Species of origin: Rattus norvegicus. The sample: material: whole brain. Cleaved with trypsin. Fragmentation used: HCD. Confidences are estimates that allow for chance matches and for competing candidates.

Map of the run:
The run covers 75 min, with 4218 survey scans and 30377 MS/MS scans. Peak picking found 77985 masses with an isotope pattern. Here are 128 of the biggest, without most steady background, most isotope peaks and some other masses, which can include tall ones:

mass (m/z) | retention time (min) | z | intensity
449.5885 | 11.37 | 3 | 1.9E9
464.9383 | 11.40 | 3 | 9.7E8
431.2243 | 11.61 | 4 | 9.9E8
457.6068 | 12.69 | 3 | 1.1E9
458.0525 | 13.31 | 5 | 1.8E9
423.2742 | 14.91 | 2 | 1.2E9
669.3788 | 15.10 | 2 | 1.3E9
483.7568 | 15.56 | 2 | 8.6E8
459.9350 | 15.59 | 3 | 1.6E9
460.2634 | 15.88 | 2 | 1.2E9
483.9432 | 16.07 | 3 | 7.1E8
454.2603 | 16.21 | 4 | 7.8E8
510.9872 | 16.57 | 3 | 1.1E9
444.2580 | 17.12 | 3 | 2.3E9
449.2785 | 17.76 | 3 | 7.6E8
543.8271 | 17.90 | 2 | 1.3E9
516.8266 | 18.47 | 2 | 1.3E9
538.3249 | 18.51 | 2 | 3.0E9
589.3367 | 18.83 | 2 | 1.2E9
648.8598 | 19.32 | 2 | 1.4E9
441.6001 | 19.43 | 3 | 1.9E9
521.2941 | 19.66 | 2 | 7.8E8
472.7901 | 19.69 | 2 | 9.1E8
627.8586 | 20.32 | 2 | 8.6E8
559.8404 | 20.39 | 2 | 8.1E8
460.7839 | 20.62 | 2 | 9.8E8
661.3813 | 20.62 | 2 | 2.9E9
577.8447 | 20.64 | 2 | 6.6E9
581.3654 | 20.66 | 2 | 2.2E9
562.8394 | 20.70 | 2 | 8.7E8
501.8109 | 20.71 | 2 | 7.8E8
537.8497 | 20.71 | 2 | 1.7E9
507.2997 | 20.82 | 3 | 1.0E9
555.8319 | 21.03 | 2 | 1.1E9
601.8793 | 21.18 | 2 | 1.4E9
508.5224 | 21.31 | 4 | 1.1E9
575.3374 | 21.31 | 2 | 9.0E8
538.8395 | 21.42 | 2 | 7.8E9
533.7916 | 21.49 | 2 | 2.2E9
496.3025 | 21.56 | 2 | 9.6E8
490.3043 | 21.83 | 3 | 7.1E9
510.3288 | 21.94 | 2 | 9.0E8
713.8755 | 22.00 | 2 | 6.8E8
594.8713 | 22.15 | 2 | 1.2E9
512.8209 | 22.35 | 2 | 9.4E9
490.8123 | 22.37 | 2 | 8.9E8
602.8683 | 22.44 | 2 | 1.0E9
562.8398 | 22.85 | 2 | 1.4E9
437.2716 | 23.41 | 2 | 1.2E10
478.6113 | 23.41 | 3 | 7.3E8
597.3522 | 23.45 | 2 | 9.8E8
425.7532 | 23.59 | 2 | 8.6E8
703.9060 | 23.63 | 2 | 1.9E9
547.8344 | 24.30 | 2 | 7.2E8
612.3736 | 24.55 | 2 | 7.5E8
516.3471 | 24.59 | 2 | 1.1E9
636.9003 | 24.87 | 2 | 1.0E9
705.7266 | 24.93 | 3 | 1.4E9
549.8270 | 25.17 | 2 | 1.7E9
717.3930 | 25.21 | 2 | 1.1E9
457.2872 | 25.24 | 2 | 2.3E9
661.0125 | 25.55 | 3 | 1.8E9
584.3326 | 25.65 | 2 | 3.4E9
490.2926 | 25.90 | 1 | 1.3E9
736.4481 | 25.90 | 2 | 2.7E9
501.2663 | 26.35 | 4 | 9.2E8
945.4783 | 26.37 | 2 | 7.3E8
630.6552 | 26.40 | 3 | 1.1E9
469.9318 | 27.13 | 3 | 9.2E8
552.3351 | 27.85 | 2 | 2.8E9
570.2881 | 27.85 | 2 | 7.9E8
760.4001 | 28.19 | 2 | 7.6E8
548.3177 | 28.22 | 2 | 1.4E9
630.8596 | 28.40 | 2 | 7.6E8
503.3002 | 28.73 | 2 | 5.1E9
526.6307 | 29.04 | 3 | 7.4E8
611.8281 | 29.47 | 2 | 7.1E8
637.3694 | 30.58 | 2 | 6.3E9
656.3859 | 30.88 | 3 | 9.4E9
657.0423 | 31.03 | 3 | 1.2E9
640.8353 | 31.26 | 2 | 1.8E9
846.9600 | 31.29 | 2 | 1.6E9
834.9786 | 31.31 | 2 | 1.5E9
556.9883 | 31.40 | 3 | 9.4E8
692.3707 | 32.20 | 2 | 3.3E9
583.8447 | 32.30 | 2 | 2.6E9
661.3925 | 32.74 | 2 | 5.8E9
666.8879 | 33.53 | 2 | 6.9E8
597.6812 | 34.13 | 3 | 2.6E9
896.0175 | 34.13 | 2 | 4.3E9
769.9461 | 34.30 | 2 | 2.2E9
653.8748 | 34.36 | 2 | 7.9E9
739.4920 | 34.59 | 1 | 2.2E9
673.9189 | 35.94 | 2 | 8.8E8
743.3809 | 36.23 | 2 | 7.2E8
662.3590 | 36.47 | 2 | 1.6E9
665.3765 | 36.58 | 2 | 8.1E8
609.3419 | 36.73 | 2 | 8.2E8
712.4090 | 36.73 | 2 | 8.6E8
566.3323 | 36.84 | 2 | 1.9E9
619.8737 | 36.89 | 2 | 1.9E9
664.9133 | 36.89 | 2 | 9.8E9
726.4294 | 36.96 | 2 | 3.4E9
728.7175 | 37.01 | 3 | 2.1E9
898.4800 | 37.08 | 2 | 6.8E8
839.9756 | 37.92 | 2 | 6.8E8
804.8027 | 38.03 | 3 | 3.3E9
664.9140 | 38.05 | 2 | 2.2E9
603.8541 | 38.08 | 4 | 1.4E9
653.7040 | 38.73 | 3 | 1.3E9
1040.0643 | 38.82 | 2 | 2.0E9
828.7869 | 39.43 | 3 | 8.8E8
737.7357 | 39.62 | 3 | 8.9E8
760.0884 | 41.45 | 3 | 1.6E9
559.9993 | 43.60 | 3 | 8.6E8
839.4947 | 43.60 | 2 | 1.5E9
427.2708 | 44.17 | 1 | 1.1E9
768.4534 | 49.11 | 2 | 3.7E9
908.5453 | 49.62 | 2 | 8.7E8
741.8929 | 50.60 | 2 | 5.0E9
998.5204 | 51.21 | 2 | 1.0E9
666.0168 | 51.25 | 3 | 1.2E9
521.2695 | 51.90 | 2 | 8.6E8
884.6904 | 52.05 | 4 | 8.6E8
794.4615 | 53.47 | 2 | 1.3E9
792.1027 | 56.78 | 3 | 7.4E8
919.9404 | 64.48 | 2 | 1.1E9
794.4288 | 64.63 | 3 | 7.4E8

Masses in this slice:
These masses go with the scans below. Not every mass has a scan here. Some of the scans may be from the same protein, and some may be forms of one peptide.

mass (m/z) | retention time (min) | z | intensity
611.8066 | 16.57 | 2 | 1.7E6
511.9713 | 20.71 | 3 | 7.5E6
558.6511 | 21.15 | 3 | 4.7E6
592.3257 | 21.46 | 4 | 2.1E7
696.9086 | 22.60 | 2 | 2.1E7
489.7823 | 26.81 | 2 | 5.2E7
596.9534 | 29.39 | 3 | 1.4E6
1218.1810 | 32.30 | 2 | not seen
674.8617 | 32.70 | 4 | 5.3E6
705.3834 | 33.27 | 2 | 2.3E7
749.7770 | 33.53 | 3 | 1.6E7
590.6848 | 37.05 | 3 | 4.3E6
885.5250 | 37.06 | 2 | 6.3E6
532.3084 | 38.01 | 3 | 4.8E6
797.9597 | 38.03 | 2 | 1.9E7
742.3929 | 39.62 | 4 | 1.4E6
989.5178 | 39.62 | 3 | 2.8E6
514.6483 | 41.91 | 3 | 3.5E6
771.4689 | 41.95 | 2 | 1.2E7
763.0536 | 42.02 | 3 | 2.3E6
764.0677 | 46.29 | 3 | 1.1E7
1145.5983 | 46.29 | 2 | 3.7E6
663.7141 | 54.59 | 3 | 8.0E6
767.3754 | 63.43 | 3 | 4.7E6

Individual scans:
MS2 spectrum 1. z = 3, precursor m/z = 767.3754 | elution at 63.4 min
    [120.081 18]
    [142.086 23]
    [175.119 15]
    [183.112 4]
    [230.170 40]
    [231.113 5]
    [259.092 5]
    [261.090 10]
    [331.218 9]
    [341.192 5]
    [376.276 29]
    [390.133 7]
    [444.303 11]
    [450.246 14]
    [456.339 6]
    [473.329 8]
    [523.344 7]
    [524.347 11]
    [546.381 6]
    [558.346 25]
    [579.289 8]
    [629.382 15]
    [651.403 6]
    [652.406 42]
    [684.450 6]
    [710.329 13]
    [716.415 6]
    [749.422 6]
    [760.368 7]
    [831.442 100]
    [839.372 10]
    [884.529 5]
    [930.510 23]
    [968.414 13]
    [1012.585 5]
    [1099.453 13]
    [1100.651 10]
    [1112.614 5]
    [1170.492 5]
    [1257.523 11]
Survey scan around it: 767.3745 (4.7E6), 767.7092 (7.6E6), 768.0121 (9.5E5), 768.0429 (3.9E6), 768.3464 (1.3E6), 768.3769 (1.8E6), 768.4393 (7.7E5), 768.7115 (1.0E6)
Leading candidate: [+229.1629]-TLNASDVLSAMEEMEFQR, 99%
From: DNA polymerase epsilon subunit 3 (Pole3, Q642A5)
Labelled peaks:
120.081: immonium F
175.119: y1
230.170: cleaved tag
259.092: EE internal
261.090: ME internal
331.218: b1
390.133: MEE internal
444.303: b2
450.246: y3
558.346: b3
579.289: y4
629.382: b4
710.329: y5
716.415: b5
831.442: b6
839.372: y6
930.510: b7
968.414: y7
1099.453: y8
1112.614: b9-18
1170.492: y9
1257.523: y10

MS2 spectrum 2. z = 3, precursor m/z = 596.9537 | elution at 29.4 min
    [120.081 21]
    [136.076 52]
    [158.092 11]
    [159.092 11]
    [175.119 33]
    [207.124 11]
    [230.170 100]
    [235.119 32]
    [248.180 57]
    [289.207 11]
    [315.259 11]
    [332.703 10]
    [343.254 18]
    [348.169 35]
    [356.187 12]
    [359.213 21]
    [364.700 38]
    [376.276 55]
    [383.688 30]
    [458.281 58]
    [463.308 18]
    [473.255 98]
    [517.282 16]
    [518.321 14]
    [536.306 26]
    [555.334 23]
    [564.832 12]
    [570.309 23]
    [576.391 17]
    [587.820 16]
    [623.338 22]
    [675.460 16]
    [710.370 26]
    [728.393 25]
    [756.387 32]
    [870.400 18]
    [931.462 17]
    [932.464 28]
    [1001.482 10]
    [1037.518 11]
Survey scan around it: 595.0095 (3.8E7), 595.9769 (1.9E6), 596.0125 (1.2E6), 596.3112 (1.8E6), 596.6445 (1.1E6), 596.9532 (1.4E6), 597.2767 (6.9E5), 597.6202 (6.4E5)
Leading candidate: [+229.1629]-ENPWYC[+57.0215]SSC[+57.0215]K[+229.1629], 99%
From: ubiquitinyl hydrolase 1 (Usp11, A0A8L2QN44)
Labelled peaks:
136.076: immonium Y
159.092: immonium W
230.170: cleaved tag
359.213: b1
376.276: y1
473.255: b2
536.306: y2
570.309: b3
623.338: y3
710.370: y4
728.393: a4
756.387: b4
870.400: y5

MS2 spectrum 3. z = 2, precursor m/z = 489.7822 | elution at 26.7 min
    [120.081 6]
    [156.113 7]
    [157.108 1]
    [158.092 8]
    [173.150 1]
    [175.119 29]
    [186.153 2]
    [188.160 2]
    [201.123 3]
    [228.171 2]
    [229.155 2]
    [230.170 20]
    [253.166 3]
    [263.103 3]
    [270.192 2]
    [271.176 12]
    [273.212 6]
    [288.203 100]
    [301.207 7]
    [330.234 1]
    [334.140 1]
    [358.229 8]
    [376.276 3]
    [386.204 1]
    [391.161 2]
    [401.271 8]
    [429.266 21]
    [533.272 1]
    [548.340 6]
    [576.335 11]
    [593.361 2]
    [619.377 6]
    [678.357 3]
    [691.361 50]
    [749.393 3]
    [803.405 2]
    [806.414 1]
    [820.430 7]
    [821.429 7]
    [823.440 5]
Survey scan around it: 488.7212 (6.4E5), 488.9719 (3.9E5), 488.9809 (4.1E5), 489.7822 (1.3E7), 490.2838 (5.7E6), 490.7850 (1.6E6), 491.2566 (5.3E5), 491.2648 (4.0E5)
Leading candidate: [+229.1629]-AGAFDLR, 99%
From: Delta-aminolevulinic acid dehydratase (Alad, P06214)
Labelled peaks:
120.081: immonium F
157.108: y1-18
158.092: y1-17
175.119: y1
230.170: cleaved tag
263.103: FD internal
270.192: y2-18
271.176: y2-17
273.212: a1
288.203: y2
301.207: b1
330.234: a2
334.140: AFD internal
358.229: b2
386.204: y3-17
391.161: GAFD internal
401.271: a3
429.266: b3
533.272: y4-17
548.340: a4
576.335: b4
678.357: y6
691.361: b5

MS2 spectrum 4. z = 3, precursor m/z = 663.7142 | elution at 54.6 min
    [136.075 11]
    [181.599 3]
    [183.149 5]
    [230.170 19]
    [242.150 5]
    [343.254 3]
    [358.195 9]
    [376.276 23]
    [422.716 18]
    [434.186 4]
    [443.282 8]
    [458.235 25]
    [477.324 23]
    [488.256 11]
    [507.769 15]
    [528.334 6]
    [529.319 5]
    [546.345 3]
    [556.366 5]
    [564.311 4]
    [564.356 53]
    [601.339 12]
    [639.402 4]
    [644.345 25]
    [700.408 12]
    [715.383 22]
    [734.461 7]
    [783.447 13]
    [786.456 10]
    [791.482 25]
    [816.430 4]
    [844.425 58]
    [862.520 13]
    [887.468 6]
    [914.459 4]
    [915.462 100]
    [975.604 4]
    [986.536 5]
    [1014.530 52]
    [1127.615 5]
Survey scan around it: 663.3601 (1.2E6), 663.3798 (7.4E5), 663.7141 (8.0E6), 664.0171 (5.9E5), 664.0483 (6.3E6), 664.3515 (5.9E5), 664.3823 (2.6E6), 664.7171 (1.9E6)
Leading candidate: [+229.1629]-LGEDAEAVLAGAVSTK[+229.1629], 99%
From: Mitochondrial coenzyme A transporter SLC25A42 (Slc25a42, P0C546)
Labelled peaks:
230.170: cleaved tag
242.150: LAG internal
343.254: b1
376.276: y1
477.324: y2
529.319: b3
546.345: y3-18
564.356: y3
644.345: b4
715.383: b5
734.461: y5
791.482: y6
816.430: a6
844.425: b6
862.520: y7
887.468: a7
915.462: b7
975.604: y8
986.536: a8
1014.530: b8
1127.615: b9

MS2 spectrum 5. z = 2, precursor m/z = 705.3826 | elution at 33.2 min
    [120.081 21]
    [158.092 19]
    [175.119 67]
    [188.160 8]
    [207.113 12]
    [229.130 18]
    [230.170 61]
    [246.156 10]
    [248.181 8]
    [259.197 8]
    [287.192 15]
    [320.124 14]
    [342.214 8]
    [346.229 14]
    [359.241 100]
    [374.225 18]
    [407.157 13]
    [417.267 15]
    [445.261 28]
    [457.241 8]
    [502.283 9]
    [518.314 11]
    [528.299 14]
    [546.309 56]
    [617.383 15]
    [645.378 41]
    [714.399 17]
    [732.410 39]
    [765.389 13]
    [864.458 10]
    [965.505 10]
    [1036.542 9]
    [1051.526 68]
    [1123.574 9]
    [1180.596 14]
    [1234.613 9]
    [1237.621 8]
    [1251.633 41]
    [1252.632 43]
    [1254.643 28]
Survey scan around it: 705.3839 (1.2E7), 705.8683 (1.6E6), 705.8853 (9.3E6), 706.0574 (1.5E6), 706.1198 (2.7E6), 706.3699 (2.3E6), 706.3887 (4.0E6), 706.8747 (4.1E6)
Leading candidate: [+229.1629]-GSATVSFGDLAR, 99%
From: Arginine-hydroxylase NDUFAF5, mitochondrial (Ndufaf5, B2GV71)
Labelled peaks:
120.081: immonium F
158.092: y1-17
175.119: y1
229.130: y2-17
230.170: cleaved tag
246.156: y2
259.197: a1
287.192: b1
320.124: FGD internal
342.214: y3-17
346.229: a2
359.241: y3
374.225: b2
407.157: SFGD internal
417.267: a3
445.261: b3
457.241: y4-17
518.314: a4
528.299: b4-18
546.309: b4
617.383: a5
645.378: b5
714.399: b6-18
732.410: b6
765.389: y7
864.458: y8
965.505: y9
1036.542: y10
1051.526: b9
1123.574: y11

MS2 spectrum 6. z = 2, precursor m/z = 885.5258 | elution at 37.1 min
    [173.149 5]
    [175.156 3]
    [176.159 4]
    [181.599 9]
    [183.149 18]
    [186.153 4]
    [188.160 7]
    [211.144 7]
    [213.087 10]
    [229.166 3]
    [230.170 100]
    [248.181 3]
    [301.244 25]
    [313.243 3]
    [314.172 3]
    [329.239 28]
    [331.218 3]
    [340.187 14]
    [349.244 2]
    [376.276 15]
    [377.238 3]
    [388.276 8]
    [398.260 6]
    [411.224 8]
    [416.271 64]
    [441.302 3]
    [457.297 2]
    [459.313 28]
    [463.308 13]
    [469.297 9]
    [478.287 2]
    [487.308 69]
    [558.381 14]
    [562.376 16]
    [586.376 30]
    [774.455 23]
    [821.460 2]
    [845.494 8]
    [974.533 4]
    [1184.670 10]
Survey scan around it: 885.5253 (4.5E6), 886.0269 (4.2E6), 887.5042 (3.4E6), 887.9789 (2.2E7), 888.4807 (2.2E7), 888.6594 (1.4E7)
Leading candidate: [+229.1629]-VSAVPIEAPDVSK[+229.1629], 99%
From: Protein unc-13 homolog A (Unc13a, Q62768)
Labelled peaks:
183.149: PI-28 internal
211.144: PI internal
213.087: PD internal
230.170: cleaved tag
301.244: a1
314.172: IEA internal
329.239: b1
340.187: PIE internal
376.276: y1
388.276: a2
398.260: b2-18
411.224: PIEA internal
416.271: b2
459.313: a3
463.308: y2
469.297: b3-18
487.308: b3
558.381: a4
562.376: y3
586.376: b4
774.455: y5
845.494: y6
974.533: y7
1184.670: y9

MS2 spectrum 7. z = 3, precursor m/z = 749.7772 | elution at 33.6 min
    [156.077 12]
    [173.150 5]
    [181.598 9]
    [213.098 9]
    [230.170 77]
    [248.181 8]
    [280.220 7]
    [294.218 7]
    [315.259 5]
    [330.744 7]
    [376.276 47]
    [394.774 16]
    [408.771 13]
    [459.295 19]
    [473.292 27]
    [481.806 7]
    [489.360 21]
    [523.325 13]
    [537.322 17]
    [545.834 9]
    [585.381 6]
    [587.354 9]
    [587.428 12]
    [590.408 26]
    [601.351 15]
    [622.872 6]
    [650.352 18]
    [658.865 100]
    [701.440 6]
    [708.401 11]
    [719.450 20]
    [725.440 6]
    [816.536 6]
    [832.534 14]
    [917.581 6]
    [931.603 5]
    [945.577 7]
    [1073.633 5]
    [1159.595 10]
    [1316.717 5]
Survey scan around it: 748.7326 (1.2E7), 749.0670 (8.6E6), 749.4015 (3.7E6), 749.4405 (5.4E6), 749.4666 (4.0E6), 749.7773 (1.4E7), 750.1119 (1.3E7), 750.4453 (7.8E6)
Leading candidate: [+229.1629]-K[+229.1629]TQEQQDVLETLK[+229.1629], 99%
From: Huntingtin interacting protein 1 (Hip1, A0ABK0LGQ7)
Labelled peaks:
230.170: cleaved tag
294.218: b1^2
376.276: y1
408.771: b3^2
473.292: b4^2
489.360: y2
537.322: b5^2
587.428: b1
590.408: y3
601.351: b6^2
650.352: b7-17^2
658.865: b7^2
701.440: y4-18
708.401: b8^2
719.450: y4
816.536: b3
832.534: y5
917.581: a4
931.603: y6
945.577: b4
1073.633: b5
1316.717: b7

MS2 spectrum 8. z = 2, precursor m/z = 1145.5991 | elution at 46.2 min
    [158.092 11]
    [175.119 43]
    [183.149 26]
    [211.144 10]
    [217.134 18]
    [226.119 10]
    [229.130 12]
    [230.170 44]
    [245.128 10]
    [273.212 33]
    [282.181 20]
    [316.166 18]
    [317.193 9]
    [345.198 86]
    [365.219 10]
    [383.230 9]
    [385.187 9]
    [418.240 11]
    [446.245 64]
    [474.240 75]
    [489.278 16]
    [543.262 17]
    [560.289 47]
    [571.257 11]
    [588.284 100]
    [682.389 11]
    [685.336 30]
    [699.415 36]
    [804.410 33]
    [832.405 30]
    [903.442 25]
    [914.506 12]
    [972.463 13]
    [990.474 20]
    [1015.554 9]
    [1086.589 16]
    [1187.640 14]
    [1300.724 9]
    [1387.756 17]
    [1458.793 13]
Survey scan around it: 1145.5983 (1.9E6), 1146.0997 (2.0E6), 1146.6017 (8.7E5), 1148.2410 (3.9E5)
Leading candidate: [+229.1629]-DENPFASLTATSQPIATAAR, 99%
From: Ubiquitin conjugation factor E4 (Ube4b, A0A8I6GAW9)
Labelled peaks:
158.092: y1-17
175.119: y1
183.149: PI-28 internal
211.144: PI internal
217.134: PF-28 internal
226.119: QP internal
229.130: y2-17
230.170: cleaved tag
245.128: PF internal
282.181: PIA internal
316.166: PFA internal
317.193: y3
345.198: b1
383.230: PIAT internal
418.240: y4
446.245: a2
474.240: b2
489.278: y5
560.289: a3
571.257: b3-17
588.284: b3
682.389: y7-17
685.336: b4
699.415: y7
804.410: a5
832.405: b5
903.442: b6
914.506: y9
972.463: b7-18
990.474: b7
1015.554: y10
1086.589: y11
1187.640: y12
1300.724: y13
1387.756: y14
1458.793: y15

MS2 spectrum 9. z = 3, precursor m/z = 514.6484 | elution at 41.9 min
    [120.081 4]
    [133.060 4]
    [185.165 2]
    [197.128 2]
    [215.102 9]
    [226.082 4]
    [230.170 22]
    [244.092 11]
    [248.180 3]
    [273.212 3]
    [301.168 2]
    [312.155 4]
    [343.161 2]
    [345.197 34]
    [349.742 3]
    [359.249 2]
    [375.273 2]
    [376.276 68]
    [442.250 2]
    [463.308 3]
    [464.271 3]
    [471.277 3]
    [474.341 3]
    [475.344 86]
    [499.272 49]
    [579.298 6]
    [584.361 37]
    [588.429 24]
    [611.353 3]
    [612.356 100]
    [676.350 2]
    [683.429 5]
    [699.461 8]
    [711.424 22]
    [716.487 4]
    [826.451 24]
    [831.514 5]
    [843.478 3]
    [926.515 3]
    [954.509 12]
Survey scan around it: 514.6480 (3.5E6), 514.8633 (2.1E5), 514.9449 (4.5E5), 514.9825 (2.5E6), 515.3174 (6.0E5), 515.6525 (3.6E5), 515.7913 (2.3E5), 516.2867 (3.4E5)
Leading candidate: [+229.1629]-DPGLVDQLVK[+229.1629], 99%
From: Serine--tRNA ligase, cytoplasmic (Sars1, Q6P799)
Labelled peaks:
215.102: VD internal
230.170: cleaved tag
244.092: DQ internal
343.161: VDQ internal
345.197: b1
359.249: y1-17
376.276: y1
442.250: b2
471.277: a3
475.344: y2
499.272: b3
584.361: a4
588.429: y3
612.356: b4
683.429: a5
699.461: y4-17
711.424: b5
716.487: y4
826.451: b6
831.514: y5
926.515: a7
954.509: b7

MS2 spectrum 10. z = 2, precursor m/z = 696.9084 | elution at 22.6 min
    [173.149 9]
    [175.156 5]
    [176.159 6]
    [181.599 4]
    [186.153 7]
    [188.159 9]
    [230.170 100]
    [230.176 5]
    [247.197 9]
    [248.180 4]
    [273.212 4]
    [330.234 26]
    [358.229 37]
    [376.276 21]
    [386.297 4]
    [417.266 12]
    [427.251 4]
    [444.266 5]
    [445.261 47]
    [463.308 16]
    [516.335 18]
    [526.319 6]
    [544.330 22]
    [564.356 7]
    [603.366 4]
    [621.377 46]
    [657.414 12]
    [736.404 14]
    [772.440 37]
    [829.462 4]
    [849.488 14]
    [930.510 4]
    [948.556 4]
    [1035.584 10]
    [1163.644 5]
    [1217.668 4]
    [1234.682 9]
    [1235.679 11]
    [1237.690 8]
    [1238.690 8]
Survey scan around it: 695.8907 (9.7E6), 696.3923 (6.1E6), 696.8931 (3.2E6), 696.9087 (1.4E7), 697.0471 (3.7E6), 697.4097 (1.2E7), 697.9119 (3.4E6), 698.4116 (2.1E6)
Leading candidate: [+229.1629]-QSVLDGTSK[+229.1629], 99%
From: Protein unc-13 homolog A (Unc13a, Q62768) (or a close relative)
Labelled peaks:
230.170: cleaved tag
330.234: a1
358.229: b1
376.276: y1
417.266: a2
427.251: b2-18
445.261: b2
463.308: y2
516.335: a3
526.319: b3-18
544.330: b3
564.356: y3
603.366: y4-18
621.377: y4
657.414: b4
736.404: y5
772.440: b5
829.462: b6
849.488: y6
930.510: b7
948.556: y7
1035.584: y8

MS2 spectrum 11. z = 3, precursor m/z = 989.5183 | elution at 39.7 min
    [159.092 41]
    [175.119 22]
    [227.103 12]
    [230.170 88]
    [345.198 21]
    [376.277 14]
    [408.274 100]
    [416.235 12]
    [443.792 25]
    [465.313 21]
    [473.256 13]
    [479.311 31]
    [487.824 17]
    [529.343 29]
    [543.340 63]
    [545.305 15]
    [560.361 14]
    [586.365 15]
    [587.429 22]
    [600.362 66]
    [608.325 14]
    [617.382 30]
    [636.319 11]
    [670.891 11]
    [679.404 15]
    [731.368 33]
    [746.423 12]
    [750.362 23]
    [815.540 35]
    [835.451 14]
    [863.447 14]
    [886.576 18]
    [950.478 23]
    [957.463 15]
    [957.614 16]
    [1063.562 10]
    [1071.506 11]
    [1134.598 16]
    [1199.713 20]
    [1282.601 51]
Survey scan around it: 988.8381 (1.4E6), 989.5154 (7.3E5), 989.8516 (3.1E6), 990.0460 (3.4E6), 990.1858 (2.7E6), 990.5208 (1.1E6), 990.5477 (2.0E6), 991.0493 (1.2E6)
Leading candidate: [+229.1629]-K[+229.1629]IDAAQNWLADPNGGPEGEEQIR, 99%
From: Vinculin (Vcl, P85972)
Labelled peaks:
159.092: immonium W
175.119: y1
227.103: PE internal
230.170: cleaved tag
408.274: b3^2
443.792: b4^2
479.311: b5^2
543.340: b6^2
545.305: y4
587.429: b1
600.362: b7^2
731.368: y6
815.540: b3
886.576: b4
957.463: y8
957.614: b5
1071.506: y10
1199.713: b7
1282.601: y12

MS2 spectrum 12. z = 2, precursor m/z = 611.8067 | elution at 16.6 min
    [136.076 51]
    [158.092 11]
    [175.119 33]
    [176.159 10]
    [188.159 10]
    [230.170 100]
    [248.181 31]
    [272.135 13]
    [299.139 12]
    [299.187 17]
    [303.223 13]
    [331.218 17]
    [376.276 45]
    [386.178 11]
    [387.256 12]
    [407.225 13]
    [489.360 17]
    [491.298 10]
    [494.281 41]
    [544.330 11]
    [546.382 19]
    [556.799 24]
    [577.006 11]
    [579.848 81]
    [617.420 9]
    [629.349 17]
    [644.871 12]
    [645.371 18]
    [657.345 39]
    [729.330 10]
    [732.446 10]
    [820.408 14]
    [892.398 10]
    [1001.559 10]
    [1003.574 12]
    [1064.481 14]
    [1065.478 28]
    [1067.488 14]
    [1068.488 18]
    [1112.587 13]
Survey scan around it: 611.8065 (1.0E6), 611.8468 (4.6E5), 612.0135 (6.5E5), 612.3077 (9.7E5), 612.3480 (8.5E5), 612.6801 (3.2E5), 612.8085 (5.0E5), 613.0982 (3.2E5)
Leading candidate: [+229.1629]-TYYYNNR, 99%
From: Transcription elongation regulator 1 (Tcerg1, A0ABK0LU61)
Labelled peaks:
136.076: immonium Y
158.092: y1-17
175.119: y1
230.170: cleaved tag
272.135: y2-17
303.223: a1
331.218: b1
386.178: y3-17
494.281: b2
629.349: a3
657.345: b3
729.330: y5
820.408: b4
892.398: y6

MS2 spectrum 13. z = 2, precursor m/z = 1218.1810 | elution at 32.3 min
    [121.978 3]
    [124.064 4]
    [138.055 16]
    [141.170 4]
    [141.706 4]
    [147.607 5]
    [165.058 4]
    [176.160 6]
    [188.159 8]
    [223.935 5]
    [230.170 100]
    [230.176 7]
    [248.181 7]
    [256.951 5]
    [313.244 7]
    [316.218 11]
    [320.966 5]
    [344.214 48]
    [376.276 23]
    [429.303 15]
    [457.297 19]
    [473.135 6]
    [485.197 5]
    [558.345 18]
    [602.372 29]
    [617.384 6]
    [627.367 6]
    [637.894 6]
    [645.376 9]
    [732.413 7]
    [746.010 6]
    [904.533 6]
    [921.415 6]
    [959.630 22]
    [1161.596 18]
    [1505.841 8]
Leading candidate: [+229.1629]-NLTSSSLNDISDK[+229.1629]PEK[+229.1629], 99%
From: Electrogenic sodium bicarbonate cotransporter 1 (Slc4a4, Q9JI66)
Labelled peaks:
230.170: cleaved tag
316.218: a1
344.214: b1
376.276: y1
429.303: a2
457.297: b2
558.345: b3
602.372: y3
617.384: a4
627.367: b4-18
645.376: b4
732.413: b5
959.630: y4
1161.596: b9

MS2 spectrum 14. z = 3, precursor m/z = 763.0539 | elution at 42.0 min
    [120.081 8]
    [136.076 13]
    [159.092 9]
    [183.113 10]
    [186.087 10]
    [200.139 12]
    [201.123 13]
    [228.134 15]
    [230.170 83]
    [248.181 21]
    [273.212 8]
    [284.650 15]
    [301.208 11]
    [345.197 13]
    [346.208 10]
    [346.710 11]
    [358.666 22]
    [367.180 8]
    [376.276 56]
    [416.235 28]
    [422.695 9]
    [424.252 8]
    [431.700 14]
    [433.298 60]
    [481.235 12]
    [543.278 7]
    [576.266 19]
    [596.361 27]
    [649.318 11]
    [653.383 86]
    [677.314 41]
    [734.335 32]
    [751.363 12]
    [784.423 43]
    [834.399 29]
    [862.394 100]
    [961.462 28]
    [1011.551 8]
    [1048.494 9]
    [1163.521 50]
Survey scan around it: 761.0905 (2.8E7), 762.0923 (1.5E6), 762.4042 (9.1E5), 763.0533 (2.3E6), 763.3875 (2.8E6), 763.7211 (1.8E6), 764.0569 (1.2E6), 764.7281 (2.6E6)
Leading candidate: [+229.1629]-ADC[+57.0215]TGQVSDINLMGYGK[+229.1629], 99%
From: Neutral ceramidase (Asah2, Q91XT9)
Labelled peaks:
136.076: immonium Y
186.087: GQ internal
200.139: QV-28 internal
228.134: QV internal
230.170: cleaved tag
273.212: a1
301.208: b1
376.276: y1
416.235: b2
433.298: y2
576.266: b3
596.361: y3
649.318: a4
653.383: y4
677.314: b4
734.335: b5
784.423: y5
834.399: a6
862.394: b6
961.462: b7
1011.551: y7
1048.494: b8
1163.521: b9

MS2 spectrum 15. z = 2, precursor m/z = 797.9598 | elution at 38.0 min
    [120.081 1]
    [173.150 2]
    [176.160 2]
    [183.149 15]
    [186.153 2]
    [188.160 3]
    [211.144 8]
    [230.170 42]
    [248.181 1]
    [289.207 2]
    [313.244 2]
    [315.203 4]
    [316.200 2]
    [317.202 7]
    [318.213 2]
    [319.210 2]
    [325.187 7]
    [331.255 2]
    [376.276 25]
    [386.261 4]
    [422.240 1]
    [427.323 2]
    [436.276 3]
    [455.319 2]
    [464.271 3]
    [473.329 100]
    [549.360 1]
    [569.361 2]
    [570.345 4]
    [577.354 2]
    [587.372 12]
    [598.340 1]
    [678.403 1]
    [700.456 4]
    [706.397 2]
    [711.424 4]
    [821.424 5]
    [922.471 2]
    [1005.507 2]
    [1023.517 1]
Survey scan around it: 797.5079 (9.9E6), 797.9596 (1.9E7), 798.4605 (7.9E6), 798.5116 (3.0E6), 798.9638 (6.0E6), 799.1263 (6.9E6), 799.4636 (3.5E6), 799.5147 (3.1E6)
Leading candidate: [+229.1629]-SFLEDTTVPK[+229.1629], 99%
From: Rab-like protein 6 (Rabl6, A6JT87)
Labelled peaks:
120.081: immonium F
230.170: cleaved tag
289.207: a1
317.202: b1
376.276: y1
436.276: a2
455.319: y2-18
464.271: b2
473.329: y2
549.360: a3
577.354: b3
678.403: a4
706.397: b4
821.424: b5
922.471: b6
1005.507: b7-18
1023.517: b7

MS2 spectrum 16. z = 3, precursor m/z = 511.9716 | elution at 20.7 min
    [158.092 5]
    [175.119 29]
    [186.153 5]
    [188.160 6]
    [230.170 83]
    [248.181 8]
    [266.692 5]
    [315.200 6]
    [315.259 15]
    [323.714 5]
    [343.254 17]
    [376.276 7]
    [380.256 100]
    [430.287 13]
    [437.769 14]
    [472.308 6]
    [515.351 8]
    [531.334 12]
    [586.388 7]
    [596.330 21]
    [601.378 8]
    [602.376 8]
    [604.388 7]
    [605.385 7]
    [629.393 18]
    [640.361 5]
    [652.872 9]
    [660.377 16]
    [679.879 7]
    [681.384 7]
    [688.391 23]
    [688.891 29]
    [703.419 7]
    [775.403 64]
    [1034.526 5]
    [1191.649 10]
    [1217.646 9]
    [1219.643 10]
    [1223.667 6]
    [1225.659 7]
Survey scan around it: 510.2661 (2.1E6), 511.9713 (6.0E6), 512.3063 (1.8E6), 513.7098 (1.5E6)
Leading candidate: [+229.1629]-ISTEDINK[+229.1629]R, 99%
From: ubiquitinyl hydrolase 1 (Usp11, A0A8L2QN44)
Labelled peaks:
158.092: y1-17
175.119: y1
230.170: cleaved tag
266.692: y2^2
315.200: y3-17^2
315.259: a1
323.714: y3^2
343.254: b1
380.256: y4^2
430.287: b2
437.769: y5^2
472.308: NK[+229.1629] internal
515.351: y2-17
531.334: b3
596.330: y8^2
629.393: y3-17
660.377: b4
775.403: b5
1191.649: y8

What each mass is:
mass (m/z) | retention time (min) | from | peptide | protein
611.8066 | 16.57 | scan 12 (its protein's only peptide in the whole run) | [+229.1629]-TYYYNNR | Tcerg1 (rests on one peptide)
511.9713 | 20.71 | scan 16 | [+229.1629]-ISTEDINK[+229.1629]R | Usp11
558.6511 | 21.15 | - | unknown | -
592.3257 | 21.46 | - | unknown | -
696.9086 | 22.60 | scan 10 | [+229.1629]-QSVLDGTSK[+229.1629] | Unc13a (or a close relative)
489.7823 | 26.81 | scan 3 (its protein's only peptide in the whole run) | [+229.1629]-AGAFDLR | Alad (rests on one peptide)
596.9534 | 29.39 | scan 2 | [+229.1629]-ENPWYC[+57.0215]SSC[+57.0215]K[+229.1629] | Usp11
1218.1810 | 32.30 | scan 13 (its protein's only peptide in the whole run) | [+229.1629]-NLTSSSLNDISDK[+229.1629]PEK[+229.1629] | Slc4a4 (rests on one peptide)
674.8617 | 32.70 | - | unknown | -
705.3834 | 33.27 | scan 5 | [+229.1629]-GSATVSFGDLAR | Ndufaf5
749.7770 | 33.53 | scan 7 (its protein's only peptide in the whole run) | [+229.1629]-K[+229.1629]TQEQQDVLETLK[+229.1629] | Hip1 (rests on one peptide)
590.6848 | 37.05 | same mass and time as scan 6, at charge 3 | [+229.1629]-VSAVPIEAPDVSK[+229.1629] | Unc13a
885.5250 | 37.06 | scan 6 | [+229.1629]-VSAVPIEAPDVSK[+229.1629] | Unc13a
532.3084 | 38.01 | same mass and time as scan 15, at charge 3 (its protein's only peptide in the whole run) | [+229.1629]-SFLEDTTVPK[+229.1629] | Rabl6 (rests on one peptide)
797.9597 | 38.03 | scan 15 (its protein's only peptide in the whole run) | [+229.1629]-SFLEDTTVPK[+229.1629] | Rabl6 (rests on one peptide)
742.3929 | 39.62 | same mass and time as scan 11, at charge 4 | [+229.1629]-K[+229.1629]IDAAQNWLADPNGGPEGEEQIR | Vcl
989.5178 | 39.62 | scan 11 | [+229.1629]-K[+229.1629]IDAAQNWLADPNGGPEGEEQIR | Vcl
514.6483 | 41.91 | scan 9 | [+229.1629]-DPGLVDQLVK[+229.1629] | Sars1
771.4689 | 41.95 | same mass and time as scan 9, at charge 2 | [+229.1629]-DPGLVDQLVK[+229.1629] | Sars1
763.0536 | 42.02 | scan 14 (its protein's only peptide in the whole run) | [+229.1629]-ADC[+57.0215]TGQVSDINLMGYGK[+229.1629] | Asah2 (rests on one peptide)
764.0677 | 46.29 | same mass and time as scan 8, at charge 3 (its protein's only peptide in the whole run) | [+229.1629]-DENPFASLTATSQPIATAAR | Ube4b (rests on one peptide)
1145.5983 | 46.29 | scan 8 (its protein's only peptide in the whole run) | [+229.1629]-DENPFASLTATSQPIATAAR | Ube4b (rests on one peptide)
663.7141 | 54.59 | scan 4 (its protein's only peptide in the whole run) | [+229.1629]-LGEDAEAVLAGAVSTK[+229.1629] | Slc25a42 (rests on one peptide)
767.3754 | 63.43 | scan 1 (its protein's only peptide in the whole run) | [+229.1629]-TLNASDVLSAMEEMEFQR | Pole3 (rests on one peptide)

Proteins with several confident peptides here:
- Scans 2 and 16: 2 peptides of ubiquitinyl hydrolase 1 (Usp11, A0A8L2QN44). These scans cover residues 109-117 and 1251-1260 of its 1416 residues.
- Scans 6 and 10: 2 peptides of Protein unc-13 homolog A (Unc13a, Q62768). These scans cover residues 401-413 and 678-686 of its 1735 residues. 1 of the peptides could also come from a close relative.